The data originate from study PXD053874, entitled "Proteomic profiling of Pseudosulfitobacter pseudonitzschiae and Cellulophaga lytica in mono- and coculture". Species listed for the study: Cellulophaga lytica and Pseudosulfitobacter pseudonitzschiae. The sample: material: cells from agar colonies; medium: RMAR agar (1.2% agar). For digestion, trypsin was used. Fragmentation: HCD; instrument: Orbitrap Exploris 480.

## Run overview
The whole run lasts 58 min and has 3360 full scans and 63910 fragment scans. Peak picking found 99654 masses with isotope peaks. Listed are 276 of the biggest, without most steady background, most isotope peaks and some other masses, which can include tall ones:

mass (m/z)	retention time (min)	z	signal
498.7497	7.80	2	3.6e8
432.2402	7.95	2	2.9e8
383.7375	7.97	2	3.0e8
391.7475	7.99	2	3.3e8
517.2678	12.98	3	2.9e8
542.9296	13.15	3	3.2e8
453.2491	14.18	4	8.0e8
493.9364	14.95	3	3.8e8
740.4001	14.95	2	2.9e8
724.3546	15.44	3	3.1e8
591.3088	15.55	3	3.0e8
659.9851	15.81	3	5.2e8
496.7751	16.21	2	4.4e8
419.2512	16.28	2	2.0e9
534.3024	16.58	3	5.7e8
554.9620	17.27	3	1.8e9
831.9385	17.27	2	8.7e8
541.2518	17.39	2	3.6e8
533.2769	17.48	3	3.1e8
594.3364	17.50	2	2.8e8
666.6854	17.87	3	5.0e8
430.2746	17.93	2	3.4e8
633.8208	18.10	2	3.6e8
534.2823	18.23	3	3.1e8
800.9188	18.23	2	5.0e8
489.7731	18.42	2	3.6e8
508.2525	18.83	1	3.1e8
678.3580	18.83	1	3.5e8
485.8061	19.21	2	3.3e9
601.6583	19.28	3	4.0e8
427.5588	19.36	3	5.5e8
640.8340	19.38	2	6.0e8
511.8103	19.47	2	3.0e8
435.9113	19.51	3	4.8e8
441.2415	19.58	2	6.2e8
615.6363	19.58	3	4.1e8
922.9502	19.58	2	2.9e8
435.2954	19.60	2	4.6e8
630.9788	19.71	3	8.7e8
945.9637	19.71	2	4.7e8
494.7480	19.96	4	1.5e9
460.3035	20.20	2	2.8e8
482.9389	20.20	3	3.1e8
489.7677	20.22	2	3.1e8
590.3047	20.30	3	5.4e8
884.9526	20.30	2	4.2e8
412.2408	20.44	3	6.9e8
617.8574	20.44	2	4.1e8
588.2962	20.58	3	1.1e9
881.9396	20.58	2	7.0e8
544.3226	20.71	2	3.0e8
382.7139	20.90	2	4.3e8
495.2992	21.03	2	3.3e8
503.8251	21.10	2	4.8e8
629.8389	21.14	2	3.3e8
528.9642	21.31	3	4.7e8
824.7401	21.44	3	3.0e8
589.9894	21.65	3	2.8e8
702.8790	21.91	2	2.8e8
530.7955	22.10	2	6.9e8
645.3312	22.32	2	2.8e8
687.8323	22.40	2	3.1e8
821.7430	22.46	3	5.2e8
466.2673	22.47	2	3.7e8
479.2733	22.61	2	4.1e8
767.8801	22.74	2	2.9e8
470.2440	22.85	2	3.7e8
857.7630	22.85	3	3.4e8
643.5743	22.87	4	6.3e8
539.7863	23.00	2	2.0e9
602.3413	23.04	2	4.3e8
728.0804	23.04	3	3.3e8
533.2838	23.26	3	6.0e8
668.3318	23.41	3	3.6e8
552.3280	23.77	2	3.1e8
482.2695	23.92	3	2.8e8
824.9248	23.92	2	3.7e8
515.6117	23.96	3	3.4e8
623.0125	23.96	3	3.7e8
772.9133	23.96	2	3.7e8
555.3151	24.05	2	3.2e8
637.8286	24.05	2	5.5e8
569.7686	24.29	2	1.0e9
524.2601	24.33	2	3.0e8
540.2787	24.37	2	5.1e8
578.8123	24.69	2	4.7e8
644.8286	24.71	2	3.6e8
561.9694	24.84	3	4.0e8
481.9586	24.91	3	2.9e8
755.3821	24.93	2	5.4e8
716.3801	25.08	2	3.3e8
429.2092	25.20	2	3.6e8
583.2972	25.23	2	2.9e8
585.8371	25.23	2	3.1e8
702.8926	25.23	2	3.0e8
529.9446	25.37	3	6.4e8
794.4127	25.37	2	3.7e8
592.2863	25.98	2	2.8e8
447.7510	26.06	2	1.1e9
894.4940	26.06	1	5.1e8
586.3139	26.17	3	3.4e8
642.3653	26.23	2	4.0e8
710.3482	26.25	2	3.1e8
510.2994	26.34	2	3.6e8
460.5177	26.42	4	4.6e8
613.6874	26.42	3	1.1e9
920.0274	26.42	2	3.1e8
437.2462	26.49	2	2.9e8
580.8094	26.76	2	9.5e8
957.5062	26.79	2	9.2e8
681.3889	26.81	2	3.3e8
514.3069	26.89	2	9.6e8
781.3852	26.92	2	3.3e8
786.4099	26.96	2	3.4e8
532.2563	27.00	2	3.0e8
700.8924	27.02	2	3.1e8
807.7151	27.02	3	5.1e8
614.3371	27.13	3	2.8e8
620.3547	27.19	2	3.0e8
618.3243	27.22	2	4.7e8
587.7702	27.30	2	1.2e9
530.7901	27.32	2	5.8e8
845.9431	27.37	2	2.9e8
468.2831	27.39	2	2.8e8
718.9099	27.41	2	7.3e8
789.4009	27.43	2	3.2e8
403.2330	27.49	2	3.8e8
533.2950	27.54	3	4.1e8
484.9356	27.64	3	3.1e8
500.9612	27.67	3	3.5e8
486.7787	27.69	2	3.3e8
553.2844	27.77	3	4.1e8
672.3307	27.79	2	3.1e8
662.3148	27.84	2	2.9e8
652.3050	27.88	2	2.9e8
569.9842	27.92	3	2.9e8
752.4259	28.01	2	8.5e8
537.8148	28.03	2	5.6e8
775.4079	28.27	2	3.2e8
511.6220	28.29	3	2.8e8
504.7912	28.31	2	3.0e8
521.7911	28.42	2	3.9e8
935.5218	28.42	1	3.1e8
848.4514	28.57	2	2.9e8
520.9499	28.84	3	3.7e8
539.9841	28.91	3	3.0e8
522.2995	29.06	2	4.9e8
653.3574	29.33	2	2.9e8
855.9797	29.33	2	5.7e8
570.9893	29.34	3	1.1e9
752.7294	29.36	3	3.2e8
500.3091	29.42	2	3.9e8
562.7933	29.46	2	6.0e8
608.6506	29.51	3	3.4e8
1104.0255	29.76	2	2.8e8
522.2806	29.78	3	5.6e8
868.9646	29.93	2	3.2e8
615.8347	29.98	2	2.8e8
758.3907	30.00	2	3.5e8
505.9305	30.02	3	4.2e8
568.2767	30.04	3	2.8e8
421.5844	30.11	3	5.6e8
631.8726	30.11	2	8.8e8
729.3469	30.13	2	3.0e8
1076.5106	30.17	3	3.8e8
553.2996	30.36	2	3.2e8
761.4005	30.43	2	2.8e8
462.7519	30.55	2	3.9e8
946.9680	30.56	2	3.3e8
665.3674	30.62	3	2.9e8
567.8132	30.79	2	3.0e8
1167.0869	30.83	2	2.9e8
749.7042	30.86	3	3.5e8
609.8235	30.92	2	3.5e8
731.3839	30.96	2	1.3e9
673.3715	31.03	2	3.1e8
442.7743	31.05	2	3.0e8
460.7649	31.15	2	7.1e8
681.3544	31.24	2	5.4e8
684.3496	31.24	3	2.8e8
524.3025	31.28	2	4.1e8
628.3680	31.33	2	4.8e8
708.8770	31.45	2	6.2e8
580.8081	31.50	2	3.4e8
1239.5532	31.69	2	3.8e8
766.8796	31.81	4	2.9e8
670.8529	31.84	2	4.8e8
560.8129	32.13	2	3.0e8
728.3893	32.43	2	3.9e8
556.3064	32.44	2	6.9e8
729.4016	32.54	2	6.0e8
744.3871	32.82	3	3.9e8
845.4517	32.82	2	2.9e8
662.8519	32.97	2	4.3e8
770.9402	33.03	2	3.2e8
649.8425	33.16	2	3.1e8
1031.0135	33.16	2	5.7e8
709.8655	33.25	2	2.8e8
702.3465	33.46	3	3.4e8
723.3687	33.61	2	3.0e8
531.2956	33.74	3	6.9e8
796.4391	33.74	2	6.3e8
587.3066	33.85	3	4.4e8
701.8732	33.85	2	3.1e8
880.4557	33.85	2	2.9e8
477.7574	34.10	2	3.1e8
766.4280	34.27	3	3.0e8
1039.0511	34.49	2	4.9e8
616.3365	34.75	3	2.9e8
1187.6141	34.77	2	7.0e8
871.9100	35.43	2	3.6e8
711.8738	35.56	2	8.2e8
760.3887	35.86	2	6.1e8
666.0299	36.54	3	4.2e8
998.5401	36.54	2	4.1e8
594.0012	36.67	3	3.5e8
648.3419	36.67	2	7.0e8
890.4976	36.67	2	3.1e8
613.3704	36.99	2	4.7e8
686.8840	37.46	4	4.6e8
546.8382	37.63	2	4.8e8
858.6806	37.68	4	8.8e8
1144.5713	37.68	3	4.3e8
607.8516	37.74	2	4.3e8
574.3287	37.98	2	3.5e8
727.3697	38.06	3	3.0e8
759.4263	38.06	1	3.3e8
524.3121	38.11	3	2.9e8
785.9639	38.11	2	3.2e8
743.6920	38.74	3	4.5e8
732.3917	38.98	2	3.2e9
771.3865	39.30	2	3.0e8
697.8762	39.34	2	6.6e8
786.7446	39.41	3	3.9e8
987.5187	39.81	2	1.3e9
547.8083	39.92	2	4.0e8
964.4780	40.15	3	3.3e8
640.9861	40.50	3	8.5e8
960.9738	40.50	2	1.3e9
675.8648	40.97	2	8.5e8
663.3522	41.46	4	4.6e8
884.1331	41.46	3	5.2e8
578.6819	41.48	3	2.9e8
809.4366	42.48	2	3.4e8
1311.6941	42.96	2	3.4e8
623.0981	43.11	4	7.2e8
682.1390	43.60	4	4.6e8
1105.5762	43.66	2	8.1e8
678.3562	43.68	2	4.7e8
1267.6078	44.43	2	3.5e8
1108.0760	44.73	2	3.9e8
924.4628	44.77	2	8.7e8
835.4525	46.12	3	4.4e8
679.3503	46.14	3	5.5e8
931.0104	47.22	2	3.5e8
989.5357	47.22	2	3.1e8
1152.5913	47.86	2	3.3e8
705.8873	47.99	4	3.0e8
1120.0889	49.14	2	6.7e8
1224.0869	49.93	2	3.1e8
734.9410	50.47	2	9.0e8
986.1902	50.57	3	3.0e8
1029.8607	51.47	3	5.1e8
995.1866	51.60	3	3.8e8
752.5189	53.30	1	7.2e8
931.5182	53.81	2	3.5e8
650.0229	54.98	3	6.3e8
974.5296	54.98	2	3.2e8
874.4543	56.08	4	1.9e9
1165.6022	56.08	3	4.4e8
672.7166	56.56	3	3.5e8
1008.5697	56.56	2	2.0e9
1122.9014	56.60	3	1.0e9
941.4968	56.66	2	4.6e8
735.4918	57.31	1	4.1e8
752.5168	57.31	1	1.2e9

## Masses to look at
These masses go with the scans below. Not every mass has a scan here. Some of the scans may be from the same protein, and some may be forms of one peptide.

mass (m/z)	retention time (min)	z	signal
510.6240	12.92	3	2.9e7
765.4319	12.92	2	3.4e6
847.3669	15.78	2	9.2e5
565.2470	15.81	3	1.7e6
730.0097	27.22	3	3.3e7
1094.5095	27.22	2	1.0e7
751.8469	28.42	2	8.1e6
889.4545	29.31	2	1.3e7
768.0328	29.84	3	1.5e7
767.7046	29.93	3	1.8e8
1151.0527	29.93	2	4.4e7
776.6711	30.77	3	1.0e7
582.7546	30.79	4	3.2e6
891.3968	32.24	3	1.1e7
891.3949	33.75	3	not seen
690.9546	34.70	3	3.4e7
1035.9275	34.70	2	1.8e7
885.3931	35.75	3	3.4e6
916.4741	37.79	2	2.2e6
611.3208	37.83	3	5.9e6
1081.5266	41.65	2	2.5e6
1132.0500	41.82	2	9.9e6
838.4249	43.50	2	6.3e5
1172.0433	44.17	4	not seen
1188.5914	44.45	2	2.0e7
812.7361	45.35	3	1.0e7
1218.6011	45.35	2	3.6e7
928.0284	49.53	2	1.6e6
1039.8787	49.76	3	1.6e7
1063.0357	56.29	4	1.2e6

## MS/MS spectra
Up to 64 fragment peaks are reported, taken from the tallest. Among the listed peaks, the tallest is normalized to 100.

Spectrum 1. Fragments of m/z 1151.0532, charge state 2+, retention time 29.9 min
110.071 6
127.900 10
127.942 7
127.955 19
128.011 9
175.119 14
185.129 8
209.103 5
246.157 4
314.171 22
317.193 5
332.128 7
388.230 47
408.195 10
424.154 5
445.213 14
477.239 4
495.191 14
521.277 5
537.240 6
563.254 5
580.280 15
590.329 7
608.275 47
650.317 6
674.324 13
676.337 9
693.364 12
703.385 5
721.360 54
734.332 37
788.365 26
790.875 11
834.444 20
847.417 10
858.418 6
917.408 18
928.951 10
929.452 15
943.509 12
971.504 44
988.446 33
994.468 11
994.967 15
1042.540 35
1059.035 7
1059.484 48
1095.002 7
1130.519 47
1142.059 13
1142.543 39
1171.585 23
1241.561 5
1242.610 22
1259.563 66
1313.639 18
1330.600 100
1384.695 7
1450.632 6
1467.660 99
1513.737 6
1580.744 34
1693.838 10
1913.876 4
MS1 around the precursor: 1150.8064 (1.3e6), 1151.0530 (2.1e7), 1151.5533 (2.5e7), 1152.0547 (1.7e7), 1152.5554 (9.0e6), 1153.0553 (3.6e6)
Peptide matches:
1. IAEMYLLHAEAAAENGNDAAAR, probability 0.99
Interpreted peaks:
ion	m/z
imm H	110.071
y1	175.119
b2	185.129
internal HA	209.103
y2	246.157
b3	314.171
y3	317.193
internal AEM	332.128
y4	388.230
internal MYL	408.195
internal EMY	424.154
b4	445.213
internal AEMY	495.191
internal MYLL	521.277
internal EMYL	537.240
a5	580.280
b5	608.275
y7	674.324
a6	693.364
b6	721.360
y15^2+	734.332
y8	788.365
y16^2+	790.875
b7	834.444
y17^2+	847.417
y9	917.408
y18^2+	928.951
y18^2+ M+1	929.452
a8	943.509
b8	971.504
y10	988.446
y19^2+	994.468
y19^2+ M+1	994.967
b9	1042.540
y11	1059.484
y12	1130.519
precursor-NH3^2+	1142.543
b10	1171.585
y13-H2O	1241.561
b11	1242.610
y13	1259.563
y14	1330.600
b13	1384.695
y15-NH3	1450.632
y15	1467.660
b14	1513.737
y16	1580.744
y17	1693.838
b18	1913.876

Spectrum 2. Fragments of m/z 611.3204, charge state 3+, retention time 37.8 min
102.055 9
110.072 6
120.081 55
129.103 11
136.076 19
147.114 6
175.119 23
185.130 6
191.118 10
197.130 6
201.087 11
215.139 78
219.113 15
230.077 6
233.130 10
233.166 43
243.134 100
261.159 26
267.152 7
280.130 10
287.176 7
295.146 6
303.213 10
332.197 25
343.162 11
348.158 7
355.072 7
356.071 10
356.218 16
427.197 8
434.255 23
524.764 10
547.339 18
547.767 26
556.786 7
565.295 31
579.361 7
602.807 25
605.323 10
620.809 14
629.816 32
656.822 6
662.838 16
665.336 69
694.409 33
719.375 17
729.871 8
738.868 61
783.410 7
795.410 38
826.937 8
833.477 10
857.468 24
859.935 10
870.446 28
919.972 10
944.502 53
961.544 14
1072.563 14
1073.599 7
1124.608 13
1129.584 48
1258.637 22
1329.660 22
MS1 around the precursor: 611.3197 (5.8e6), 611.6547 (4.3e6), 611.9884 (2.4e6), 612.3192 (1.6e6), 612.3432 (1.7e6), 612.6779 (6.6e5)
Peptide matches:
1. LELFAEGQSYFIMKR, probability 0.99
Interpreted peaks:
ion	m/z
imm E	102.055
imm F	120.081
imm Y	136.076
y1	175.119
internal FA-CO	191.118
internal AE	201.087
a2	215.139
internal FA	219.113
internal LF-CO	233.166
b2	243.134
internal LF	261.159
y2	303.213
internal LFA	332.197
internal FAE	348.158
b3	356.218
y3	434.255
y4	547.339
y9-NH3^2+	556.786
y9^2+	565.295
precursor-H2O^3+	605.323
y10-H2O^2+	620.809
y10^2+	629.816
y11-NH3^2+	656.822
y11^2+	665.336
y5	694.409
y12-H2O^2+	729.871
y12^2+	738.868
y13^2+	795.410
y6	857.468
y14^2+	859.935
y7	944.502
y8	1072.563
y9	1129.584
y10	1258.637
y11	1329.660

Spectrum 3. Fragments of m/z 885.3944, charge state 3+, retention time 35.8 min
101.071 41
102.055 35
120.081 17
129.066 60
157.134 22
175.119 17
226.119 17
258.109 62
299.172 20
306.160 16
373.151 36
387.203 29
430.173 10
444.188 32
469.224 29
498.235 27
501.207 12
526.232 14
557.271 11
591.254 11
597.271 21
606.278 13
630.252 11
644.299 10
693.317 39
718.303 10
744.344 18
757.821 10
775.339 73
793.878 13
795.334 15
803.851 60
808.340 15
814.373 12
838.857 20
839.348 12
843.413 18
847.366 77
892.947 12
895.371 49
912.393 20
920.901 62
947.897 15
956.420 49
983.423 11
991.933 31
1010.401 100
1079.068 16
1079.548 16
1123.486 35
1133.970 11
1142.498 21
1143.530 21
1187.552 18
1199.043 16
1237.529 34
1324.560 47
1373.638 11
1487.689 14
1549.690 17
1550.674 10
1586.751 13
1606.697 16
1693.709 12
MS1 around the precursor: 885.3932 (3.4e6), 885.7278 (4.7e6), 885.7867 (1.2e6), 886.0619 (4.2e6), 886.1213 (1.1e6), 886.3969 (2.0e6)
Peptide matches:
1. GAELN[Ammonia-loss]GFAAFSGPQSNIDSDSHYMR, probability 0.70
Interpreted peaks:
ion	m/z
a2	101.071
imm E	102.055
imm F	120.081
b2	129.066
y1	175.119
internal PQ	226.119
b3	258.109
y2	306.160
internal N[Ammonia-loss]GFA	373.151
y3	469.224
y4	606.278
y5	693.317
y12-NH3^2+	718.303
y13^2+	775.339
y14-NH3^2+	795.334
y14^2+	803.851
y6	808.340
b9	814.373
y15-NH3^2+	838.857
y15^2+	847.366
y7	895.371
y16-NH3^2+	912.393
y16^2+	920.901
y17-NH3^2+	947.897
y17^2+	956.420
y18-NH3^2+	983.423
y18^2+	991.933
y8	1010.401
y9	1123.486
y21-NH3^2+	1133.970
y21^2+	1142.498
y22^2+	1199.043
y10	1237.529
y11	1324.560
y14	1606.697

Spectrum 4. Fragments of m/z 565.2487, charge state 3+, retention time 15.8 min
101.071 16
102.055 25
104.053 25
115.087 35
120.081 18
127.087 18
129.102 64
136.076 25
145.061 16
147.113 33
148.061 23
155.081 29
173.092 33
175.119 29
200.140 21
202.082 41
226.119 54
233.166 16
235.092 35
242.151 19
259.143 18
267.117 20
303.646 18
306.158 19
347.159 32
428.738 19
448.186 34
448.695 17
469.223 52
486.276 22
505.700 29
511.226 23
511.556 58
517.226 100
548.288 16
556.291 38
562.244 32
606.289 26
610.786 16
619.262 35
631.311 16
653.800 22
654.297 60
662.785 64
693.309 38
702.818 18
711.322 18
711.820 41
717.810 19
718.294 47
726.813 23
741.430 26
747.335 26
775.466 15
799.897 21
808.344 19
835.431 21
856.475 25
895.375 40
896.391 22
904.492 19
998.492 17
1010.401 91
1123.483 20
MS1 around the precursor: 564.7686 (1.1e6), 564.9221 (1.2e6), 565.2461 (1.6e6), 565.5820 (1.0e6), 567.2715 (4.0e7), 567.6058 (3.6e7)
Peptide matches:
1. SGPQSNIDSDSHYMR, probability 0.99
Interpreted peaks:
ion	m/z
imm Q	101.071
imm M	104.053
imm Y	136.076
b2	145.061
y1	175.119
y4^2+	303.646
y2	306.158
y5^2+	347.159
y7^2+	448.186
y3	469.223
y8^2+	505.700
y13^3+	517.226
y9^2+	562.244
y4	606.289
y10^2+	619.262
y11^2+	662.785
y5	693.309
y12-H2O^2+	717.810
y12-NH3^2+	718.294
y12^2+	726.813
y6	808.344
y7	895.375
y8	1010.401
y9	1123.483

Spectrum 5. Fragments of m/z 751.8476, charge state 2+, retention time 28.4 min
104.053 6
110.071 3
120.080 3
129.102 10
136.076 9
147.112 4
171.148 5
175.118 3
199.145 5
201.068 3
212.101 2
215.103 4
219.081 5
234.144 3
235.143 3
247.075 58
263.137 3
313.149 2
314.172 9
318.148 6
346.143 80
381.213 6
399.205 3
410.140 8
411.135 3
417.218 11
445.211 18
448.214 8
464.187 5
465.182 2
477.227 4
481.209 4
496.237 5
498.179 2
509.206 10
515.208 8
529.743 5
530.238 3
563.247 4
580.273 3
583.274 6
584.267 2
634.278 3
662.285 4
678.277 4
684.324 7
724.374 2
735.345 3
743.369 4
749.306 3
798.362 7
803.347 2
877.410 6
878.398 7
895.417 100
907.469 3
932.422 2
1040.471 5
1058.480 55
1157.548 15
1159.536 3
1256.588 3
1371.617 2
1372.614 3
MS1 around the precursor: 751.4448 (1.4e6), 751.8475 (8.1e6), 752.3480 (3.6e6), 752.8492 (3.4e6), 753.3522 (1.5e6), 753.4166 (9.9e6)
Peptide matches: no confident match

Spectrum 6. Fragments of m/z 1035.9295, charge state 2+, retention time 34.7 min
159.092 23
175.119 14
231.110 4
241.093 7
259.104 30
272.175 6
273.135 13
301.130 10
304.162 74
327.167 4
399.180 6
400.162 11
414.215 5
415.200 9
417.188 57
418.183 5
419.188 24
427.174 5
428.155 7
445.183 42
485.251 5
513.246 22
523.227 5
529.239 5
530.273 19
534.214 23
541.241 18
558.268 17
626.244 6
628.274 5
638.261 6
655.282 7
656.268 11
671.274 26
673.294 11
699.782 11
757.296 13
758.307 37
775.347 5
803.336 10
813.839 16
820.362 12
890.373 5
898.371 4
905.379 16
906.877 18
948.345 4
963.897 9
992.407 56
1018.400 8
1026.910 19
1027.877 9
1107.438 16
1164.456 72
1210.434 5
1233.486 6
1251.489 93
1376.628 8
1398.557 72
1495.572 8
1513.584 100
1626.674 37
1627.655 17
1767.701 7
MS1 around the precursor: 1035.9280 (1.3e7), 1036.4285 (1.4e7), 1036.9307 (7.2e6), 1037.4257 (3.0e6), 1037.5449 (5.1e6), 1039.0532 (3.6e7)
Peptide matches:
1. GSNWLDFSGDSFSHDDER, probability 0.99
Interpreted peaks:
ion	m/z
imm W	159.092
y1	175.119
a3	231.110
b3-H2O	241.093
b3	259.104
internal NW-CO	273.135
internal NW	301.130
y2	304.162
internal NWL	414.215
internal WLD	415.200
a4	417.188
y3	419.188
b4-H2O	427.174
b4-NH3	428.155
b4	445.183
internal NWLD	529.239
a5	530.273
y4	534.214
b5-NH3	541.241
b5	558.268
y11^2+	626.244
b6-H2O	655.282
b6-NH3	656.268
y5	671.274
b6	673.294
y12^2+	699.782
y13^2+	757.296
y6	758.307
b7-NH3	803.336
y14^2+	813.839
b7	820.362
b8-NH3	890.373
y15-NH3^2+	898.371
y7	905.379
y15^2+	906.877
y16^2+	963.897
y8	992.407
y9	1107.438
y10	1164.456
y11-H2O	1233.486
y11	1251.489
y12	1398.557
y13-H2O	1495.572
y13	1513.584
y14	1626.674
b16	1767.701

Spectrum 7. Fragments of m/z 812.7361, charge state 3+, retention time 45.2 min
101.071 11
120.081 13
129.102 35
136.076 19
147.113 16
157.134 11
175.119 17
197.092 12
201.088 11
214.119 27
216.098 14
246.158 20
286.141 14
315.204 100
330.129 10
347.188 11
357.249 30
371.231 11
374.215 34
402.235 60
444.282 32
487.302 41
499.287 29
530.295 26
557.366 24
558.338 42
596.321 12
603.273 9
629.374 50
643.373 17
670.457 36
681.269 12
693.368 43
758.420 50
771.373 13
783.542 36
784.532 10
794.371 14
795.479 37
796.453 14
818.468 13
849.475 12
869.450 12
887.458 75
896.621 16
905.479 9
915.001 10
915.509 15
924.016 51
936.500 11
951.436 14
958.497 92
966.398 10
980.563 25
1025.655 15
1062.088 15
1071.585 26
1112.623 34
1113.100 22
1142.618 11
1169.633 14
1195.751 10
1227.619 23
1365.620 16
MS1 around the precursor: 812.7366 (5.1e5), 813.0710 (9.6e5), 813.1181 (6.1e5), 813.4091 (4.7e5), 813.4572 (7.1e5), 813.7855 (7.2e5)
Peptide matches:
1. LDDSSYIDGLSGAALAEEAALQAR, probability 0.99
Interpreted peaks:
ion	m/z
imm Q	101.071
imm Y	136.076
y1	175.119
internal SGA	216.098
y2	246.158
internal IDG	286.141
internal AEE	330.129
y3	374.215
y4	487.302
y5	558.338
y6	629.374
b6	681.269
y7	758.420
y8-H2O	869.450
y8	887.458
y9	958.497
b9	966.398
y10	1071.585
y11	1142.618
b14	1365.620
Another precursor seems to contribute: VNTYLPNHDTSGLEILILSPLK (3+, m/z 813.12): y1 147.113, b2 214.119, y3 357.249, y4 444.282, y5 557.366, y8 896.621

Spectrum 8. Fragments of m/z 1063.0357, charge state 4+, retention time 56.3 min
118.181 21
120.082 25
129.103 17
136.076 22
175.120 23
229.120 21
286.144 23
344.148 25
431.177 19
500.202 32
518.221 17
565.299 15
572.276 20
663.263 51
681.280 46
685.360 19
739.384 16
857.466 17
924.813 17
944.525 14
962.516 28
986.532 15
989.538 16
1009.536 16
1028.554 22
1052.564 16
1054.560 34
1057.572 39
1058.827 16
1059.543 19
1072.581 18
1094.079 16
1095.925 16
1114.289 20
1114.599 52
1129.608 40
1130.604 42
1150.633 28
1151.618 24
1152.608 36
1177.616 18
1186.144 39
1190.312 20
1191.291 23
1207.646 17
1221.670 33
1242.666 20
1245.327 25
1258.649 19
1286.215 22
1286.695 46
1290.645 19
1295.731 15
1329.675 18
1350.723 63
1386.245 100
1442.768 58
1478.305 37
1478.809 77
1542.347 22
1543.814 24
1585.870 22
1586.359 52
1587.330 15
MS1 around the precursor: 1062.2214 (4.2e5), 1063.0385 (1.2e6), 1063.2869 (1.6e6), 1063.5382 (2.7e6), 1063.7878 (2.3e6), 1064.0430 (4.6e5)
Compared with scan 2, the neutral mass is about 2417.17 Da heavier. Shared peaks include scan 2's y1, y6, y8, y9, y9^2+, y10 and y11.
Peptide matches:
1. LDDSSYIDGLSGAALAEEAALQARLELFAEGQSYFIMKR, probability 0.90
Interpreted peaks:
ion	m/z
imm F	120.082
imm Y	136.076
y1	175.120
b2	229.120
internal IDG	286.144
b3	344.148
b4	431.177
b5-H2O	500.202
b5	518.221
y9^2+	565.299
b6-H2O	663.263
b6	681.280
y6	857.466
y7	944.525
y27^3+	1009.536
y28^3+	1028.554
y8-H2O	1054.560
y29^3+	1057.572
y8	1072.581
y18^2+	1094.079
y9	1129.608
y9 M+1	1130.604
y19^2+	1150.633
y32^3+	1152.608
y20-NH3^2+	1177.616
y20^2+	1186.144
y33^3+	1190.312
y21^2+	1221.670
y10	1258.649
y11	1329.675
y23^2+	1350.723
y24^2+	1386.245
y25^2+	1442.768
y26^2+	1478.305
y26^2+ M+1	1478.809
y28^2+	1542.347

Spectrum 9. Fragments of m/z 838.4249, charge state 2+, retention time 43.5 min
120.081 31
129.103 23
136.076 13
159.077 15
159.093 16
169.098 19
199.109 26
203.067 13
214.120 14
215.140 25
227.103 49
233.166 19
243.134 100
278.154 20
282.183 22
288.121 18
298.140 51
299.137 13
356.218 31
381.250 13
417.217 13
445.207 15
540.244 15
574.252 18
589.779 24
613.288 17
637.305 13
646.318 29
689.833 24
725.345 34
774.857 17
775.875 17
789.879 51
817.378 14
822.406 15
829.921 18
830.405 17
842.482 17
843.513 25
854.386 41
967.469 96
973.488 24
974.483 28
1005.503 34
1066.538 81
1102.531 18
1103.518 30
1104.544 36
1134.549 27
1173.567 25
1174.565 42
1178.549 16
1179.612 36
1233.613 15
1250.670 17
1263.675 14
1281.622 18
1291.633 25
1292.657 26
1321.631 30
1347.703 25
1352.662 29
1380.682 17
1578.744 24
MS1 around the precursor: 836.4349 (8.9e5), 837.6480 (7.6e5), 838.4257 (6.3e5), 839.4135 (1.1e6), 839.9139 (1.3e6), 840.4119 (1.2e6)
Compared with scan 2, this peptide measures about 156.10 Da lighter. The peaks in common include that scan's b2 and b3. Shifted by that mass: that scan's y3 to 278.154 (y2 here), y9 to 973.488 (y8 here), y10 to 1102.531 (y9 here), y11 to 1173.567 (y10 here).
Peptide matches:
1. LELFAEGQSYFIMK, probability 0.90
Interpreted peaks:
ion	m/z
imm F	120.081
y1-H2O	129.103
imm Y	136.076
a2	215.140
b2	243.134
y2	278.154
b3	356.218
precursor-NH3^2+	829.921
y8	973.488
y8 M+1	974.483
y9	1102.531
y10	1173.567
b12-H2O	1380.682

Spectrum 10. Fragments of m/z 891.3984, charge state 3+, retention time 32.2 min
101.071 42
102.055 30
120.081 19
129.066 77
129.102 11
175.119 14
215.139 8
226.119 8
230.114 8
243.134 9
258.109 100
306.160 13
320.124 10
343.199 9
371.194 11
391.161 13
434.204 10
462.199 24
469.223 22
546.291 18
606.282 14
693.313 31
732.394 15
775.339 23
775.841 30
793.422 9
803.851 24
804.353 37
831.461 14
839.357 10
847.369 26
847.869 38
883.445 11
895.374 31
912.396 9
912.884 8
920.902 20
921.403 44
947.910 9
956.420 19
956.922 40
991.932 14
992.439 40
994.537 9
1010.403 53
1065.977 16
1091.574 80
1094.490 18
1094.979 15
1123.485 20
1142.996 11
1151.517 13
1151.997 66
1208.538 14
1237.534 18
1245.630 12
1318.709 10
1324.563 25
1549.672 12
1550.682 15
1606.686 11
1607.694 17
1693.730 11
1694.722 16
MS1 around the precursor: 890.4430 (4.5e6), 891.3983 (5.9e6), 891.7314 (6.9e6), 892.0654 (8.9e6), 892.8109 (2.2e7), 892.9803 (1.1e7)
Peptide matches:
1. GAELN[Deamidated]GFAAFSGPQSNIDSDSHYMR, probability 0.45
Interpreted peaks:
ion	m/z
a2	101.071
imm E	102.055
imm F	120.081
b2	129.066
y1	175.119
internal EL-CO	215.139
internal PQ	226.119
a3	230.114
internal EL	243.134
b3	258.109
y2	306.160
internal N[Deamidated]GF	320.124
a4	343.199
b4	371.194
internal N[Deamidated]GFA	391.161
y3	469.223
y4	606.282
y5	693.313
y13^2+	775.339
y13^2+ M+1	775.841
y14^2+	803.851
y14^2+ M+1	804.353
y15^2+	847.369
y15^2+ M+1	847.869
y7	895.374
y16-NH3^2+	912.396
y16^2+	920.902
y17-NH3^2+	947.910
y17^2+	956.420
y17^2+ M+1	956.922
y18^2+	991.932
y8	1010.403
y21-NH3^2+	1142.996
y10	1237.534
y11	1324.563
y14	1606.686
y14 M+1	1607.694
y15	1693.730
y15 M+1	1694.722

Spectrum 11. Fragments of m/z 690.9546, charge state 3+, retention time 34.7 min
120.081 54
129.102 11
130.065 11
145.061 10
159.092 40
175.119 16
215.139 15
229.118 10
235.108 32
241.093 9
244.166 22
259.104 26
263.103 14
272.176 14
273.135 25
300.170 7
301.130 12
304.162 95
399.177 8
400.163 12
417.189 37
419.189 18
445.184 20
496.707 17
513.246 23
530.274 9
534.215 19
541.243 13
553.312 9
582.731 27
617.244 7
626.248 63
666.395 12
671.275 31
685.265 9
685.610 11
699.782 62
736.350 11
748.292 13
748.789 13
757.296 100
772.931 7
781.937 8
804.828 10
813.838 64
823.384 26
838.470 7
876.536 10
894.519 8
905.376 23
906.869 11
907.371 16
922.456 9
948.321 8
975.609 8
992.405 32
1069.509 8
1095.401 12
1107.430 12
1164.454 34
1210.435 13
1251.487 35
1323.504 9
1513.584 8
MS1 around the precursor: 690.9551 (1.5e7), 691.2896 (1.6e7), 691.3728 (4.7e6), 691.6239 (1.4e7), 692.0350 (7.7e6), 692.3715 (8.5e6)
The same neutral mass as scan 6, in a different charge state and at about the same time. Recurring here: scan 6's y10, y11, y11^2+, y12^2+, y13, y13^2+, y14^2+ and y15^2+.
Peptide matches:
1. GSNWLDFSGDSFSHDDER, probability 0.99
Interpreted peaks:
ion	m/z
imm F	120.081
b2	145.061
imm W	159.092
y1	175.119
internal LD	229.118
internal FS	235.108
b3-H2O	241.093
b3	259.104
internal DF	263.103
internal WL-CO	272.176
internal NW-CO	273.135
internal WL	300.170
internal NW	301.130
y2	304.162
a4	417.189
y3	419.189
b4	445.184
y8^2+	496.707
y4	534.215
b5-NH3	541.243
y10^2+	582.731
y11-H2O^2+	617.244
y11^2+	626.248
y5	671.275
y12^2+	699.782
y13-H2O^2+	748.292
y13-NH3^2+	748.789
y13^2+	757.296
y14-H2O^2+	804.828
y14^2+	813.838
y7	905.376
y15^2+	906.869
y15^2+ M+1	907.371
y8	992.405
y9	1107.430
y10	1164.454
y11	1251.487
y13	1513.584

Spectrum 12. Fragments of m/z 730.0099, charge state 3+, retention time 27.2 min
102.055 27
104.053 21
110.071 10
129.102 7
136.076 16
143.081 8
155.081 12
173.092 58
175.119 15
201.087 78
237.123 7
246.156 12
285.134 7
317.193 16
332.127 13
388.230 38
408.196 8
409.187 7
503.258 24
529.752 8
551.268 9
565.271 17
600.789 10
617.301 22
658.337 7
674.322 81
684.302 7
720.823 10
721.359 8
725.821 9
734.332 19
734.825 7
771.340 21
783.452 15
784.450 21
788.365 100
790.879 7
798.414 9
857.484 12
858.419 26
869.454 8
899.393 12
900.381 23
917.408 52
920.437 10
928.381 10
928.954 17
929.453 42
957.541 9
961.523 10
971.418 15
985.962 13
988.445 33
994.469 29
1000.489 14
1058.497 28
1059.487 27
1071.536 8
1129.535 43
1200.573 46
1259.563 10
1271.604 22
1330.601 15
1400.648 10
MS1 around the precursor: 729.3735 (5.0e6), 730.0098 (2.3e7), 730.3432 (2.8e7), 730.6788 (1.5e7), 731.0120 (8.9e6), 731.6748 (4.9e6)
Compared with scan 1, the neutral mass is about 113.08 Da lighter. Shared peaks include that scan's y10, y11, y13, y14, y15^2+, y16^2+, y18^2+ and y19^2+. Moved by the same mass: that scan's b3 to 201.087 (b2 here), b4 to 332.127 (b3 here), b7 to 721.359 (b6 here), b8 to 858.419 (b7 here), b9 to 929.453 (b8 here).
Peptide matches:
1. AEMYLLHAEAAAENGNDAAAR, probability 0.99
Interpreted peaks:
ion	m/z
imm E	102.055
imm M	104.053
imm H	110.071
imm Y	136.076
internal AA	143.081
a2	173.092
y1	175.119
b2	201.087
y2	246.156
y3	317.193
b3	332.127
y4	388.230
internal MYL	408.196
y5	503.258
b9^2+	529.752
b10^2+	565.271
b11^2+	600.789
y6	617.301
y7	674.322
b6	721.359
y15-NH3^2+	725.821
y15^2+	734.332
y8-NH3	771.340
y8	788.365
y16^2+	790.879
b7	858.419
y9-H2O	899.393
y9-NH3	900.381
y9	917.408
y18-NH3^2+	920.437
y18^2+	928.954
b8	929.453
y10-NH3	971.418
y19-NH3^2+	985.962
y10	988.445
y19^2+	994.469
b9	1058.497
y11	1059.487
b10	1129.535
b11	1200.573
y13	1259.563
b12	1271.604
y14	1330.601
b13	1400.648

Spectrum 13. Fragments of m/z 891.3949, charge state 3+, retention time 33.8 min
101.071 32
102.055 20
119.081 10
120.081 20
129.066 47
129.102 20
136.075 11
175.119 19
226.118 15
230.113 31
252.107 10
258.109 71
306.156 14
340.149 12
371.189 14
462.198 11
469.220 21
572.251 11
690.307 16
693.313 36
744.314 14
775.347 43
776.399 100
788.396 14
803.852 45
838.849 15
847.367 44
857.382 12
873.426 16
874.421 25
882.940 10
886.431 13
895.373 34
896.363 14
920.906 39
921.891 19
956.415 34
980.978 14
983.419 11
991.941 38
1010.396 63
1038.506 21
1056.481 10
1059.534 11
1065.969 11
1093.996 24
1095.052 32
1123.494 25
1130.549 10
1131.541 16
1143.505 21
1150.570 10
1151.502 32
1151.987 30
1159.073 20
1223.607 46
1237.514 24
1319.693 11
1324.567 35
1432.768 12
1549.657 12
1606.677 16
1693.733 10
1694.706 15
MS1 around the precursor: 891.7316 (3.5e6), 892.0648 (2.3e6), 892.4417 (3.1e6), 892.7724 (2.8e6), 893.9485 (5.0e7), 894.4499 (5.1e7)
Relative to scan 4, the neutral mass is about 978.44 Da heavier. Recurring here: that scan's y1, y2, y3, y5, y7 and y8. Shifted by that mass: that scan's b2 to 1123.494 (b12 here).
Peptide matches:
1. GAELN[Deamidated]GFAAFSGPQSNIDSDSHYMR, probability 0.95
Interpreted peaks:
ion	m/z
a2	101.071
imm E	102.055
imm F	120.081
b2	129.066
imm Y	136.075
y1	175.119
internal PQ	226.118
a3	230.113
b3	258.109
y2	306.156
b4	371.189
y3	469.220
b7	690.307
y5	693.313
b8-NH3	744.314
y13^2+	775.347
y14^2+	803.852
y15-NH3^2+	838.849
y15^2+	847.367
y7	895.373
y16^2+	920.906
y17^2+	956.415
y18-NH3^2+	983.419
y18^2+	991.941
y8	1010.396
y19-H2O^2+	1056.481
y20^2+	1093.996
b12	1123.494
y21^2+	1151.502
y10	1237.514
y11	1324.567
y13	1549.657
y14	1606.677
y15	1693.733

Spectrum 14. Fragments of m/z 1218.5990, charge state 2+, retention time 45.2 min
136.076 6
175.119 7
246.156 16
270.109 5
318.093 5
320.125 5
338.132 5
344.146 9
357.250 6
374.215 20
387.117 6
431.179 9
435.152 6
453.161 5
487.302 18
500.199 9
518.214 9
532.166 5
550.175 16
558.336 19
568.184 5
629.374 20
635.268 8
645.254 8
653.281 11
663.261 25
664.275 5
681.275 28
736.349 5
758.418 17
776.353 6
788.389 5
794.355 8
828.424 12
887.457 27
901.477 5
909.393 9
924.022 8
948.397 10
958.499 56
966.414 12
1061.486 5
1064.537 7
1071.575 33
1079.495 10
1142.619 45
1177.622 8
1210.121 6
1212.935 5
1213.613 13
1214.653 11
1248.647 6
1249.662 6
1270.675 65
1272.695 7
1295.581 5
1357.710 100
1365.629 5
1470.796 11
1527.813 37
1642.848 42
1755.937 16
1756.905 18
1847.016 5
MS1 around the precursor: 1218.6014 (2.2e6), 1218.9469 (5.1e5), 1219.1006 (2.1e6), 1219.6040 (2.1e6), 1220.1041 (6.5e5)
The same neutral mass as scan 7, at another charge and at about the same time. Recurring here: scan 7's y4, y5, y6, y7, y8, y9, y10 and y11.
Peptide matches:
1. LDDSSYIDGLSGAALAEEAALQAR, probability 0.99
Interpreted peaks:
ion	m/z
imm Y	136.076
y1	175.119
y2	246.156
internal DDS	318.093
b3	344.146
y3	374.215
b4	431.179
internal DSSY	453.161
y4	487.302
b5-H2O	500.199
b5	518.214
y5	558.336
y6	629.374
a6	653.281
b6-H2O	663.261
b6	681.275
y7	758.418
b7-H2O	776.353
b7	794.355
y8	887.457
b8	909.393
b9-H2O	948.397
y9	958.499
b9	966.414
b10-H2O	1061.486
y10	1071.575
b10	1079.495
y11	1142.619
y13	1270.675
y14	1357.710
b14	1365.629
y15	1470.796
y16	1527.813
y17	1642.848
y18	1755.937
Another precursor seems to contribute: DATIQDLNTIKADITEEDYQKALYIIEENQR (3+, m/z 1218.62): y6 788.389, y7 901.477, y8 1064.537, y9 1177.622

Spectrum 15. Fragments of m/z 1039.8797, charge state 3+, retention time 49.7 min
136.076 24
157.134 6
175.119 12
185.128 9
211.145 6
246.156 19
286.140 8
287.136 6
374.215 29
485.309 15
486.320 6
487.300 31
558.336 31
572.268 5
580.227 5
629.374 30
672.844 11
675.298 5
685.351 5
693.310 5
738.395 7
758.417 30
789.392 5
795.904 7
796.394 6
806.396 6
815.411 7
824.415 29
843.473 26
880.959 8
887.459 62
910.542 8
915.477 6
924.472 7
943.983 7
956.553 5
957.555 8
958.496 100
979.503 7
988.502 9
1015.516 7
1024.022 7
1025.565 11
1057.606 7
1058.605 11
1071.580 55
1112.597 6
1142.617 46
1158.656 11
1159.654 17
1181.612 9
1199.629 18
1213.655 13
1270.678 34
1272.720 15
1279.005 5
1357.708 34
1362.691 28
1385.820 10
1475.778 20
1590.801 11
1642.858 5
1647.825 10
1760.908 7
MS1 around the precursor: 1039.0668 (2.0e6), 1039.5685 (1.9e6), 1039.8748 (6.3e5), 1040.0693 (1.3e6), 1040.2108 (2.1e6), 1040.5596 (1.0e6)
Compared with scan 7, this peptide measures about 681.43 Da heavier. Recurring here: that scan's y4, y5, y6, y7, y8, y9, y10 and y11. Shifted by that mass: scan 7's b6 to 1362.691 (b12 here), b9 to 1647.825 (b15 here).
Peptide matches:
1. ALLDLRLDDSSYIDGLSGAALAEEAALQAR, probability 0.99
Interpreted peaks:
ion	m/z
imm Y	136.076
a2	157.134
y1	175.119
b2	185.128
y2	246.156
internal IDG	286.140
internal SGAA	287.136
y3	374.215
y4	487.300
y5	558.336
y6	629.374
b12-H2O^2+	672.844
b13^2+	738.395
y7	758.417
b14^2+	795.904
b15-H2O^2+	815.411
b15^2+	824.415
b16^2+	880.959
y8	887.459
b8	910.542
b17-H2O^2+	915.477
b17^2+	924.472
b18-H2O^2+	943.983
y9	958.496
b19-H2O^2+	979.503
b19^2+	988.502
b20-NH3^2+	1015.516
b20^2+	1024.022
b9	1025.565
y10	1071.580
b10	1112.597
y11	1142.617
b11-H2O	1181.612
b11	1199.629
y12	1213.655
y13	1270.678
y14	1357.708
b12	1362.691
b13	1475.778
b14	1590.801
b15	1647.825
b16	1760.908
Another precursor seems to contribute: TYADEILLTTLPNFPQLK (2+, m/z 1039.07): y4 485.309, b5 580.227, b6 693.310, b7 806.396, y7 843.473, y8 956.553, y9 1057.606, y10 1158.656

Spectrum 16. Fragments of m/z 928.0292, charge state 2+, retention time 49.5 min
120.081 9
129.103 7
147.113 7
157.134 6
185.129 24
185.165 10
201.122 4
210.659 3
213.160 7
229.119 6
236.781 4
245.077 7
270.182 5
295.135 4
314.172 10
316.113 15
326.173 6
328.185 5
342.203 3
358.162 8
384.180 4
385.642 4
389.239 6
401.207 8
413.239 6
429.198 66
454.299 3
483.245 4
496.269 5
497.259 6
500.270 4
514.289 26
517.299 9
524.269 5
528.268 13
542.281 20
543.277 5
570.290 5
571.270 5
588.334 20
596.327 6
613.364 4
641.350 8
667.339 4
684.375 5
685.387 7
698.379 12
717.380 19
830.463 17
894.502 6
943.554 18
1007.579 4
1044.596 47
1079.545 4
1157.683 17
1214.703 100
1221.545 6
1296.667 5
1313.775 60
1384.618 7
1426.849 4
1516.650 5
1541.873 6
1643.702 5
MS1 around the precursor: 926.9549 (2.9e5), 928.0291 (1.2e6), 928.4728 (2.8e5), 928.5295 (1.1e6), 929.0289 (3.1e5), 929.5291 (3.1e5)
Peptide matches:
1. LAEDIVGLTLLEAQELK, probability 0.99
Interpreted peaks:
ion	m/z
y1-H2O	129.103
y1	147.113
a2	157.134
b2	185.129
internal IV-CO	185.165
internal DI-CO	201.122
internal IV	213.160
internal DI	229.119
internal ED	245.077
internal IVG	270.182
b3	314.172
internal AED	316.113
internal DIV	328.185
internal EDI	358.162
y3	389.239
a4	401.207
b4	429.198
y4-NH3	500.270
y9-NH3^2+	514.289
y4	517.299
b5-H2O	524.269
b5	542.281
y5	588.334
b6	641.350
b7	698.379
y6	717.380
y7	830.463
b9-H2O	894.502
y8	943.554
b10-H2O	1007.579
y9	1044.596
y10	1157.683
y11	1214.703
y12	1313.775
y13	1426.849
y14	1541.873

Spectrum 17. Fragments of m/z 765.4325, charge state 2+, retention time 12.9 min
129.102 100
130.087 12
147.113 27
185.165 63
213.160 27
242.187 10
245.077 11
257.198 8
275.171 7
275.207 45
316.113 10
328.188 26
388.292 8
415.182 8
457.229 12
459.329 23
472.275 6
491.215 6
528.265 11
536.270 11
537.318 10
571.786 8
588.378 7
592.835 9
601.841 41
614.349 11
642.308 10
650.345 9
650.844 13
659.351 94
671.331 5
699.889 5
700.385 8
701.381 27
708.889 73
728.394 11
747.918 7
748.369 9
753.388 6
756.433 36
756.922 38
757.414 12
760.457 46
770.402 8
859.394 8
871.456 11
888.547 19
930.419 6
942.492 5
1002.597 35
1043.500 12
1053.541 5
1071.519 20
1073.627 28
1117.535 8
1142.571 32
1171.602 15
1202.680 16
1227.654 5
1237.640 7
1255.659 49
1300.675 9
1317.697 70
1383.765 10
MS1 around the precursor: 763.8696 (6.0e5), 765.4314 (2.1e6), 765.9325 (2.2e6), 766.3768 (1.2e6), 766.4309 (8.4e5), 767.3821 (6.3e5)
Peptide matches:
1. DLVEAGGKIKEGVSK, probability 0.90
Interpreted peaks:
ion	m/z
y1-H2O	129.102
y1-NH3	130.087
y1	147.113
b3	328.188
b4	457.229
b5	528.265
y11^2+	537.318
y12-H2O^2+	592.835
y12^2+	601.841
b7	642.308
b8-NH3	753.388
precursor-H2O^2+	756.433
precursor-NH3^2+	756.922
y7	760.457
b8	770.402
y8	888.547
y10	1002.597
y11	1073.627
y12	1202.680
b14	1383.765

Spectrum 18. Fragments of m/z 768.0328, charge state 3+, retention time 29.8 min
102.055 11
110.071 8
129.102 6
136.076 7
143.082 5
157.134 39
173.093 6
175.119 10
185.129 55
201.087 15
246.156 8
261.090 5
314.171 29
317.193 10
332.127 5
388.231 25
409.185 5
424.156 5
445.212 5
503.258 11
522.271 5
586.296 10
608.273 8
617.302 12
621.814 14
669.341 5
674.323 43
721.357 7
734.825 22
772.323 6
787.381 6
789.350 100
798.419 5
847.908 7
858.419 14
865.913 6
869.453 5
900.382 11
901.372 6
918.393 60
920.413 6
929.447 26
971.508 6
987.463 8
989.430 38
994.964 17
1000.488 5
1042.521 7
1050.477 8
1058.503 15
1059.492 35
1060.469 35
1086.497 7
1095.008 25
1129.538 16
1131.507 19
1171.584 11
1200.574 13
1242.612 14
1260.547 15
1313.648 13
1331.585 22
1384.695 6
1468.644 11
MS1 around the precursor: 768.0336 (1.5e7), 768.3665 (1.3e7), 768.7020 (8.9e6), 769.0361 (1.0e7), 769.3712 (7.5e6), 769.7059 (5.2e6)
Against scan 1, this peptide measures about 0.98 Da heavier. The peaks in common include that scan's b10, b11, b13, y1, y2, y3, y4 and y7. Shifted by that mass: that scan's y8 to 789.350, y9 to 918.393, y10 to 989.430, y11 to 1060.469, y12 to 1131.507.
Peptide matches:
1. IAEMYLLHAEAAAEN[Deamidated]GNDAAAR, probability 0.99
Interpreted peaks:
ion	m/z
imm E	102.055
imm H	110.071
imm Y	136.076
internal AA	143.082
a2	157.134
internal AE-CO	173.093
y1	175.119
b2	185.129
internal AE	201.087
y2	246.156
internal EM	261.090
b3	314.171
y3	317.193
internal AEM	332.127
y4	388.231
internal HAEA	409.185
internal EMY	424.156
b4	445.212
y5	503.258
b10^2+	586.296
b5	608.273
y6	617.302
b11^2+	621.814
y7	674.323
b6	721.357
y15^2+	734.825
y8-NH3	772.323
y8	789.350
y17^2+	847.908
y9-H2O	900.382
y9-NH3	901.372
y9	918.393
y18^2+	929.447
b8	971.508
y10	989.430
y19^2+	994.964
y20-H2O^2+	1050.477
y20^2+	1059.492
y11	1060.469
y21-NH3^2+	1086.497
y21^2+	1095.008
y12	1131.507
b10	1171.584
b11	1242.612
y13	1260.547
b12	1313.648
y14	1331.585
b13	1384.695
y15	1468.644

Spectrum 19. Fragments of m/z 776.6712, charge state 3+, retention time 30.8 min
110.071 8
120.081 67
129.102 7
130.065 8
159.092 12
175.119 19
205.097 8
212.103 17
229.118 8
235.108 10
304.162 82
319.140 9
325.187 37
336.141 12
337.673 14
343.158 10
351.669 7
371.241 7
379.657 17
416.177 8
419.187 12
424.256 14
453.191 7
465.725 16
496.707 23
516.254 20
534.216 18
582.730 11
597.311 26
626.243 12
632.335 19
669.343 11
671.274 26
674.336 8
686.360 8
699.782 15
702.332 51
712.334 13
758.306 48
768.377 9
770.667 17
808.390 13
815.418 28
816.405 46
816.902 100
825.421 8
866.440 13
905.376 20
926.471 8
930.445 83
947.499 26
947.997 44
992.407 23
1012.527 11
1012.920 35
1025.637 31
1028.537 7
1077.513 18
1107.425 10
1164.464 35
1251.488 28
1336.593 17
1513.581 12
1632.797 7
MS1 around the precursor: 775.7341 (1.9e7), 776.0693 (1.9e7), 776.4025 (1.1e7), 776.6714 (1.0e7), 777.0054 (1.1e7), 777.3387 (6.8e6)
Relative to scan 6, the neutral mass is about 257.15 Da heavier. Recurring here: that scan's y7, y8, y9, y10, y11, y11^2+, y12^2+ and y13. Moved by the same mass: scan 6's b3 to 516.254 (b5 here), b4 to 702.332 (b6 here), b5 to 815.418 (b7 here), b6 to 930.445 (b8 here), b7 to 1077.513 (b9 here).
Peptide matches:
1. TRGSNWLDFSGDSFSHDDER, probability 0.99
Interpreted peaks:
ion	m/z
imm H	110.071
imm F	120.081
imm W	159.092
y1	175.119
internal LD	229.118
internal FS	235.108
y2	304.162
y5^2+	336.141
b6-NH3^2+	343.158
b6^2+	351.669
y6^2+	379.657
y3	419.187
y7^2+	453.191
b8^2+	465.725
y8^2+	496.707
b5	516.254
y4	534.216
y10^2+	582.730
y11^2+	626.243
y5	671.274
a6	674.336
y12^2+	699.782
b6	702.332
y6	758.306
precursor-H2O^3+	770.667
b7	815.418
y7	905.376
b8	930.445
y8	992.407
b18^2+	1012.920
b9	1077.513
y9	1107.425
y10	1164.464
y11	1251.488
b12	1336.593
y13	1513.581

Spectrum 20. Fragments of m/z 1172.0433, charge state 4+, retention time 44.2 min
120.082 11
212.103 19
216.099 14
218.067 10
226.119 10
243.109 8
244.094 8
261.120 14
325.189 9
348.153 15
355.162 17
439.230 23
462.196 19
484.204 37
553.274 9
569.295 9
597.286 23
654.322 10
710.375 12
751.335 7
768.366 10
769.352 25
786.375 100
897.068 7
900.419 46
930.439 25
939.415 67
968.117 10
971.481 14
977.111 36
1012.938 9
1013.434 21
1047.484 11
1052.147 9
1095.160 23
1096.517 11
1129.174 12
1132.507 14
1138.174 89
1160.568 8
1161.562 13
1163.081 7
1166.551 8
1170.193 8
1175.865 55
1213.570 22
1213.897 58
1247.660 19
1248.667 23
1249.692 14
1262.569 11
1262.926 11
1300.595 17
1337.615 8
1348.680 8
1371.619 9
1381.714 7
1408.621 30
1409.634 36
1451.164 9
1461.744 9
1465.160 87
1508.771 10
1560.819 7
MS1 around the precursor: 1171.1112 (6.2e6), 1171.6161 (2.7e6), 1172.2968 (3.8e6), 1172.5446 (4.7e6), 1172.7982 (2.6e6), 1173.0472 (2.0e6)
Peptide matches:
1. TRGSNWLDFSGDSFSHDDERLTYEIPQEEILFNPNINSQN, probability 0.90
Interpreted peaks:
ion	m/z
imm F	120.082
internal NP	212.103
internal SQ	216.099
internal PQ	226.119
y2-H2O	243.109
y2-NH3	244.094
y2	261.120
internal PNI	325.189
y3	348.153
internal PQE	355.162
internal NPNI	439.230
y4	462.196
internal PQEE	484.204
internal PQEEI	597.286
internal PNINSQ	654.322
internal PQEEIL	710.375
y7-H2O	768.366
y7-NH3	769.352
y7	786.375
y8	900.419
b8	930.439
b24^3+	939.415
b25^3+	977.111
b18^2+	1012.938
b18^2+ M+1	1013.434
y9	1047.484
b27^3+	1052.147
b28^3+	1095.160
b29^3+	1138.174
y10	1160.568
b30^3+	1175.865
b31^3+	1213.570
b31^3+ M+1	1213.897
b22^2+	1262.569
b33^3+	1300.595
b24^2+	1408.621
b25^2+	1465.160

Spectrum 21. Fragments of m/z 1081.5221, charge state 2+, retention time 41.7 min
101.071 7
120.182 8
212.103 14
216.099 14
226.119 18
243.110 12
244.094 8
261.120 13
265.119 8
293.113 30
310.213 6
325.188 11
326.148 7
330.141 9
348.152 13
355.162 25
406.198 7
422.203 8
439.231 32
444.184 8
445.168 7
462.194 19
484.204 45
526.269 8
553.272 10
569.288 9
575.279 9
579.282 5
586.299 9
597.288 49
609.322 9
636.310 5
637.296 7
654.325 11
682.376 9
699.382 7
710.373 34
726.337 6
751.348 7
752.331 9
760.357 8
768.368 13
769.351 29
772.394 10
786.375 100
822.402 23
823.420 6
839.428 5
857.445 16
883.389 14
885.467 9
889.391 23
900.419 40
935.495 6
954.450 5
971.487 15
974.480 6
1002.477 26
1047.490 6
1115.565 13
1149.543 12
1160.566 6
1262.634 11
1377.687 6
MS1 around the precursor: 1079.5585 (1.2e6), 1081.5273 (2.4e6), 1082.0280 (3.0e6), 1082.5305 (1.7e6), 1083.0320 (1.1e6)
Against scan 20, the neutral mass is about 2523.11 Da lighter. Recurring here: scan 20's y2, y3, y4, y7, y8, y9 and y10.
Peptide matches:
1. YEIPQEEILFNPNINSQN, probability 0.99
Interpreted peaks:
ion	m/z
imm Q	101.071
internal NP	212.103
internal SQ	216.099
internal PQ	226.119
y2-H2O	243.110
y2-NH3	244.094
y2	261.120
a2	265.119
b2	293.113
internal PNI	325.188
internal NPN	326.148
y3-H2O	330.141
y3	348.152
internal PQE	355.162
b3	406.198
internal NPNI	439.231
y4-H2O	444.184
y4-NH3	445.168
y4	462.194
internal PQEE	484.204
y5	575.279
internal PQEEI	597.288
internal PNINSQ	654.325
internal PQEEIL	710.373
b6	760.357
y7-H2O	768.368
y7-NH3	769.351
y7	786.375
y8-NH3	883.389
b7	889.391
y8	900.419
a8	974.480
b8	1002.477
y9	1047.490
b9	1115.565
y10	1160.566
b10	1262.634

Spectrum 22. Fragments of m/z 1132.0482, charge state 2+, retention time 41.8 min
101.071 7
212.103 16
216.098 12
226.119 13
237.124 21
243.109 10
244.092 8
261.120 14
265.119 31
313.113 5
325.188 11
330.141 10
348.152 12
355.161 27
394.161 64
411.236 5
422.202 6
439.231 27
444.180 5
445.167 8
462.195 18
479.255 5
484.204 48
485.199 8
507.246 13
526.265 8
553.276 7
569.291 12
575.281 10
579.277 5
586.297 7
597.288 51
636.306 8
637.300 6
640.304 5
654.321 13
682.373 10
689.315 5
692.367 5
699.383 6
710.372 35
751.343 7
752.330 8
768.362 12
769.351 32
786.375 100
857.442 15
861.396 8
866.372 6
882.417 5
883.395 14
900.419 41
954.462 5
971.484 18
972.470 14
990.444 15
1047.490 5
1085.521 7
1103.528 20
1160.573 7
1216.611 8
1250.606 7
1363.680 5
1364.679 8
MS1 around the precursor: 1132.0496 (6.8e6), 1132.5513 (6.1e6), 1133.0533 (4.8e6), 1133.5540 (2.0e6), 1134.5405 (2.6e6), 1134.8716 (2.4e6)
Against scan 21, the neutral mass is about 101.05 Da heavier. Shared peaks include that scan's y2, y3, y4, y5, y7, y8, y9 and y10. Moved by the same mass: scan 21's b2 to 394.161 (b3 here), b3 to 507.246 (b4 here), b6 to 861.396 (b7 here), b7 to 990.444 (b8 here), b8 to 1103.528 (b9 here).
Peptide matches:
1. TYEIPQEEILFNPNINSQN, probability 0.99
Interpreted peaks:
ion	m/z
imm Q	101.071
internal NP	212.103
internal SQ	216.098
internal PQ	226.119
a2	237.124
y2-H2O	243.109
y2-NH3	244.092
y2	261.120
b2	265.119
internal PNI	325.188
y3-H2O	330.141
y3	348.152
internal PQE	355.161
b3	394.161
internal NPNI	439.231
y4-H2O	444.180
y4-NH3	445.167
y4	462.195
internal PQEE	484.204
b4	507.246
internal PNINS	526.265
y5	575.281
internal PQEEI	597.288
internal PNINSQ	654.321
y6	689.315
internal PQEEIL	710.372
y7-H2O	768.362
y7-NH3	769.351
y7	786.375
b7	861.396
y8-NH3	883.395
y8	900.419
b8	990.444
y9	1047.490
b9-H2O	1085.521
b9	1103.528
y10	1160.573
b10	1216.611
b11	1363.680
b11 M+1	1364.679

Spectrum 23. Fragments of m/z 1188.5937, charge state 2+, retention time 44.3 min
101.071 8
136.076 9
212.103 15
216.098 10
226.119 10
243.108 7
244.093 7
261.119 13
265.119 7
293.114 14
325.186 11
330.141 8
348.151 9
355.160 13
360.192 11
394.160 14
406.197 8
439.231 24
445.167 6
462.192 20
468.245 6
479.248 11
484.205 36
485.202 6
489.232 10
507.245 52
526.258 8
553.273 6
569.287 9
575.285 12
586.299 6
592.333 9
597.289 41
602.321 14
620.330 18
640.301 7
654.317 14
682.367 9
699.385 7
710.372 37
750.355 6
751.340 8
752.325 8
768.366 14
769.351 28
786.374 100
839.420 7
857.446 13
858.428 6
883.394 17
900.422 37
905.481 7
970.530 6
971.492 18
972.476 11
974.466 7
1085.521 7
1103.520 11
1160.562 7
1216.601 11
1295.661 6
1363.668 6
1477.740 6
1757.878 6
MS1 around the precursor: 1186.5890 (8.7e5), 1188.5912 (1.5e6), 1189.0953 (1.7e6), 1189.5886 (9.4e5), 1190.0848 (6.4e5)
Against scan 22, this peptide measures about 113.09 Da heavier. Recurring here: scan 22's y2, y3, y4, y5, y7, y8 and y10. Shifted by that mass: that scan's b3 to 507.245 (b4 here), b4 to 620.330 (b5 here), b7 to 974.466 (b8 here), b8 to 1103.520 (b9 here), b9 to 1216.601 (b10 here).
Peptide matches:
1. LTYEIPQEEILFNPNINSQN, probability 0.99
Interpreted peaks:
ion	m/z
imm Q	101.071
imm Y	136.076
internal NP	212.103
internal SQ	216.098
internal PQ	226.119
y2-H2O	243.108
y2-NH3	244.093
y2	261.119
internal TY	265.119
internal YE	293.114
internal PNI	325.186
y3-H2O	330.141
y3	348.151
internal PQE	355.160
b3-H2O	360.192
internal TYE	394.160
internal YEI	406.197
internal NPNI	439.231
y4-NH3	445.167
y4	462.192
internal EIPQ	468.245
a4	479.248
internal PQEE	484.205
b4-H2O	489.232
b4	507.245
internal PNINS	526.258
y5	575.285
a5	592.333
internal PQEEI	597.289
b5-H2O	602.321
b5	620.330
internal PNINSQ	654.317
internal PQEEIL	710.372
y7-H2O	768.366
y7-NH3	769.351
y7	786.374
y8-NH3	883.394
y8	900.422
b8	974.466
b9-H2O	1085.521
b9	1103.520
y10	1160.562
b10	1216.601

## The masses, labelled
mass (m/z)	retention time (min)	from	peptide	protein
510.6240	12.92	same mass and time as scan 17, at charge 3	DLVEAGGKIKEGVSK	rplL
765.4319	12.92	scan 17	DLVEAGGKIKEGVSK	rplL
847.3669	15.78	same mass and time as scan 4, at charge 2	SGPQSNIDSDSHYMR	RagB/SusD domain-containing protein (F0RB99)
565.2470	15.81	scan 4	SGPQSNIDSDSHYMR	RagB/SusD domain-containing protein (F0RB99)
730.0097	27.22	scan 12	AEMYLLHAEAAAENGNDAAAR	RagB/SusD domain-containing protein (F0RB99)
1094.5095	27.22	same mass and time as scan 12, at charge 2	AEMYLLHAEAAAENGNDAAAR	RagB/SusD domain-containing protein (F0RB99)
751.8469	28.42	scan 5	unlabelled	-
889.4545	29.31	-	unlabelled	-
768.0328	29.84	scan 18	IAEMYLLHAEAAAEN[Deamidated]GNDAAAR	RagB/SusD domain-containing protein (F0RB99)
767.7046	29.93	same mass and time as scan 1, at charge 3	IAEMYLLHAEAAAENGNDAAAR	RagB/SusD domain-containing protein (F0RB99)
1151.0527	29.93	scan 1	IAEMYLLHAEAAAENGNDAAAR	RagB/SusD domain-containing protein (F0RB99)
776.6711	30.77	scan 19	TRGSNWLDFSGDSFSHDDER	RagB/SusD domain-containing protein (F0RB99)
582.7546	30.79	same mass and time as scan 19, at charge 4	TRGSNWLDFSGDSFSHDDER	RagB/SusD domain-containing protein (F0RB99)
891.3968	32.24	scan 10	GAELN[Deamidated]GFAAFSGPQSNIDSDSHYMR (only a guess)	RagB/SusD domain-containing protein (F0RB99), if the peptide is right
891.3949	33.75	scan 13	GAELN[Deamidated]GFAAFSGPQSNIDSDSHYMR	RagB/SusD domain-containing protein (F0RB99)
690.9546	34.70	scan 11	GSNWLDFSGDSFSHDDER	RagB/SusD domain-containing protein (F0RB99)
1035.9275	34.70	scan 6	GSNWLDFSGDSFSHDDER	RagB/SusD domain-containing protein (F0RB99)
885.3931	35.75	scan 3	GAELN[Ammonia-loss]GFAAFSGPQSNIDSDSHYMR (uncertain)	RagB/SusD domain-containing protein (F0RB99), if the peptide is right
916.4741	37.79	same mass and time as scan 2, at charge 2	LELFAEGQSYFIMKR	RagB/SusD domain-containing protein (F0RB99)
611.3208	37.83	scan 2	LELFAEGQSYFIMKR	RagB/SusD domain-containing protein (F0RB99)
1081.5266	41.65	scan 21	YEIPQEEILFNPNINSQN	RagB/SusD domain-containing protein (F0RB99)
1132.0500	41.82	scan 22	TYEIPQEEILFNPNINSQN	RagB/SusD domain-containing protein (F0RB99)
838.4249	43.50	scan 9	LELFAEGQSYFIMK	RagB/SusD domain-containing protein (F0RB99)
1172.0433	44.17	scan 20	TRGSNWLDFSGDSFSHDDERLTYEIPQEEILFNPNINSQN	RagB/SusD domain-containing protein (F0RB99)
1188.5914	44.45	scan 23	LTYEIPQEEILFNPNINSQN	RagB/SusD domain-containing protein (F0RB99)
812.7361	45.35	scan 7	LDDSSYIDGLSGAALAEEAALQAR	RagB/SusD domain-containing protein (F0RB99)
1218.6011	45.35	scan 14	LDDSSYIDGLSGAALAEEAALQAR	RagB/SusD domain-containing protein (F0RB99)
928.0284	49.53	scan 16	LAEDIVGLTLLEAQELK	rplL
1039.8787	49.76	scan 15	ALLDLRLDDSSYIDGLSGAALAEEAALQAR	RagB/SusD domain-containing protein (F0RB99)
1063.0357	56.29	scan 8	LDDSSYIDGLSGAALAEEAALQARLELFAEGQSYFIMKR	RagB/SusD domain-containing protein (F0RB99)

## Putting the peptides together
- Scans 1, 2, 4, 6, 7, 8, 9, 11, 12, 13, 14, 15, 18, 19, 20, 21, 22 and 23: 15 peptides of RagB/SusD domain-containing protein (Celly_0666, F0RB99). These scans cover residues 364-410, 415-459 and 465-504 of its 504 residues. Scans 3 and 10 may belong here too.
- Scans 16 and 17: 2 peptides of Large ribosomal subunit protein bL12 (rplL, A0A221K343, Pseudosulfitobacter pseudonitzschiae). These scans cover residues 7-23 and 90-104 of its 124 residues.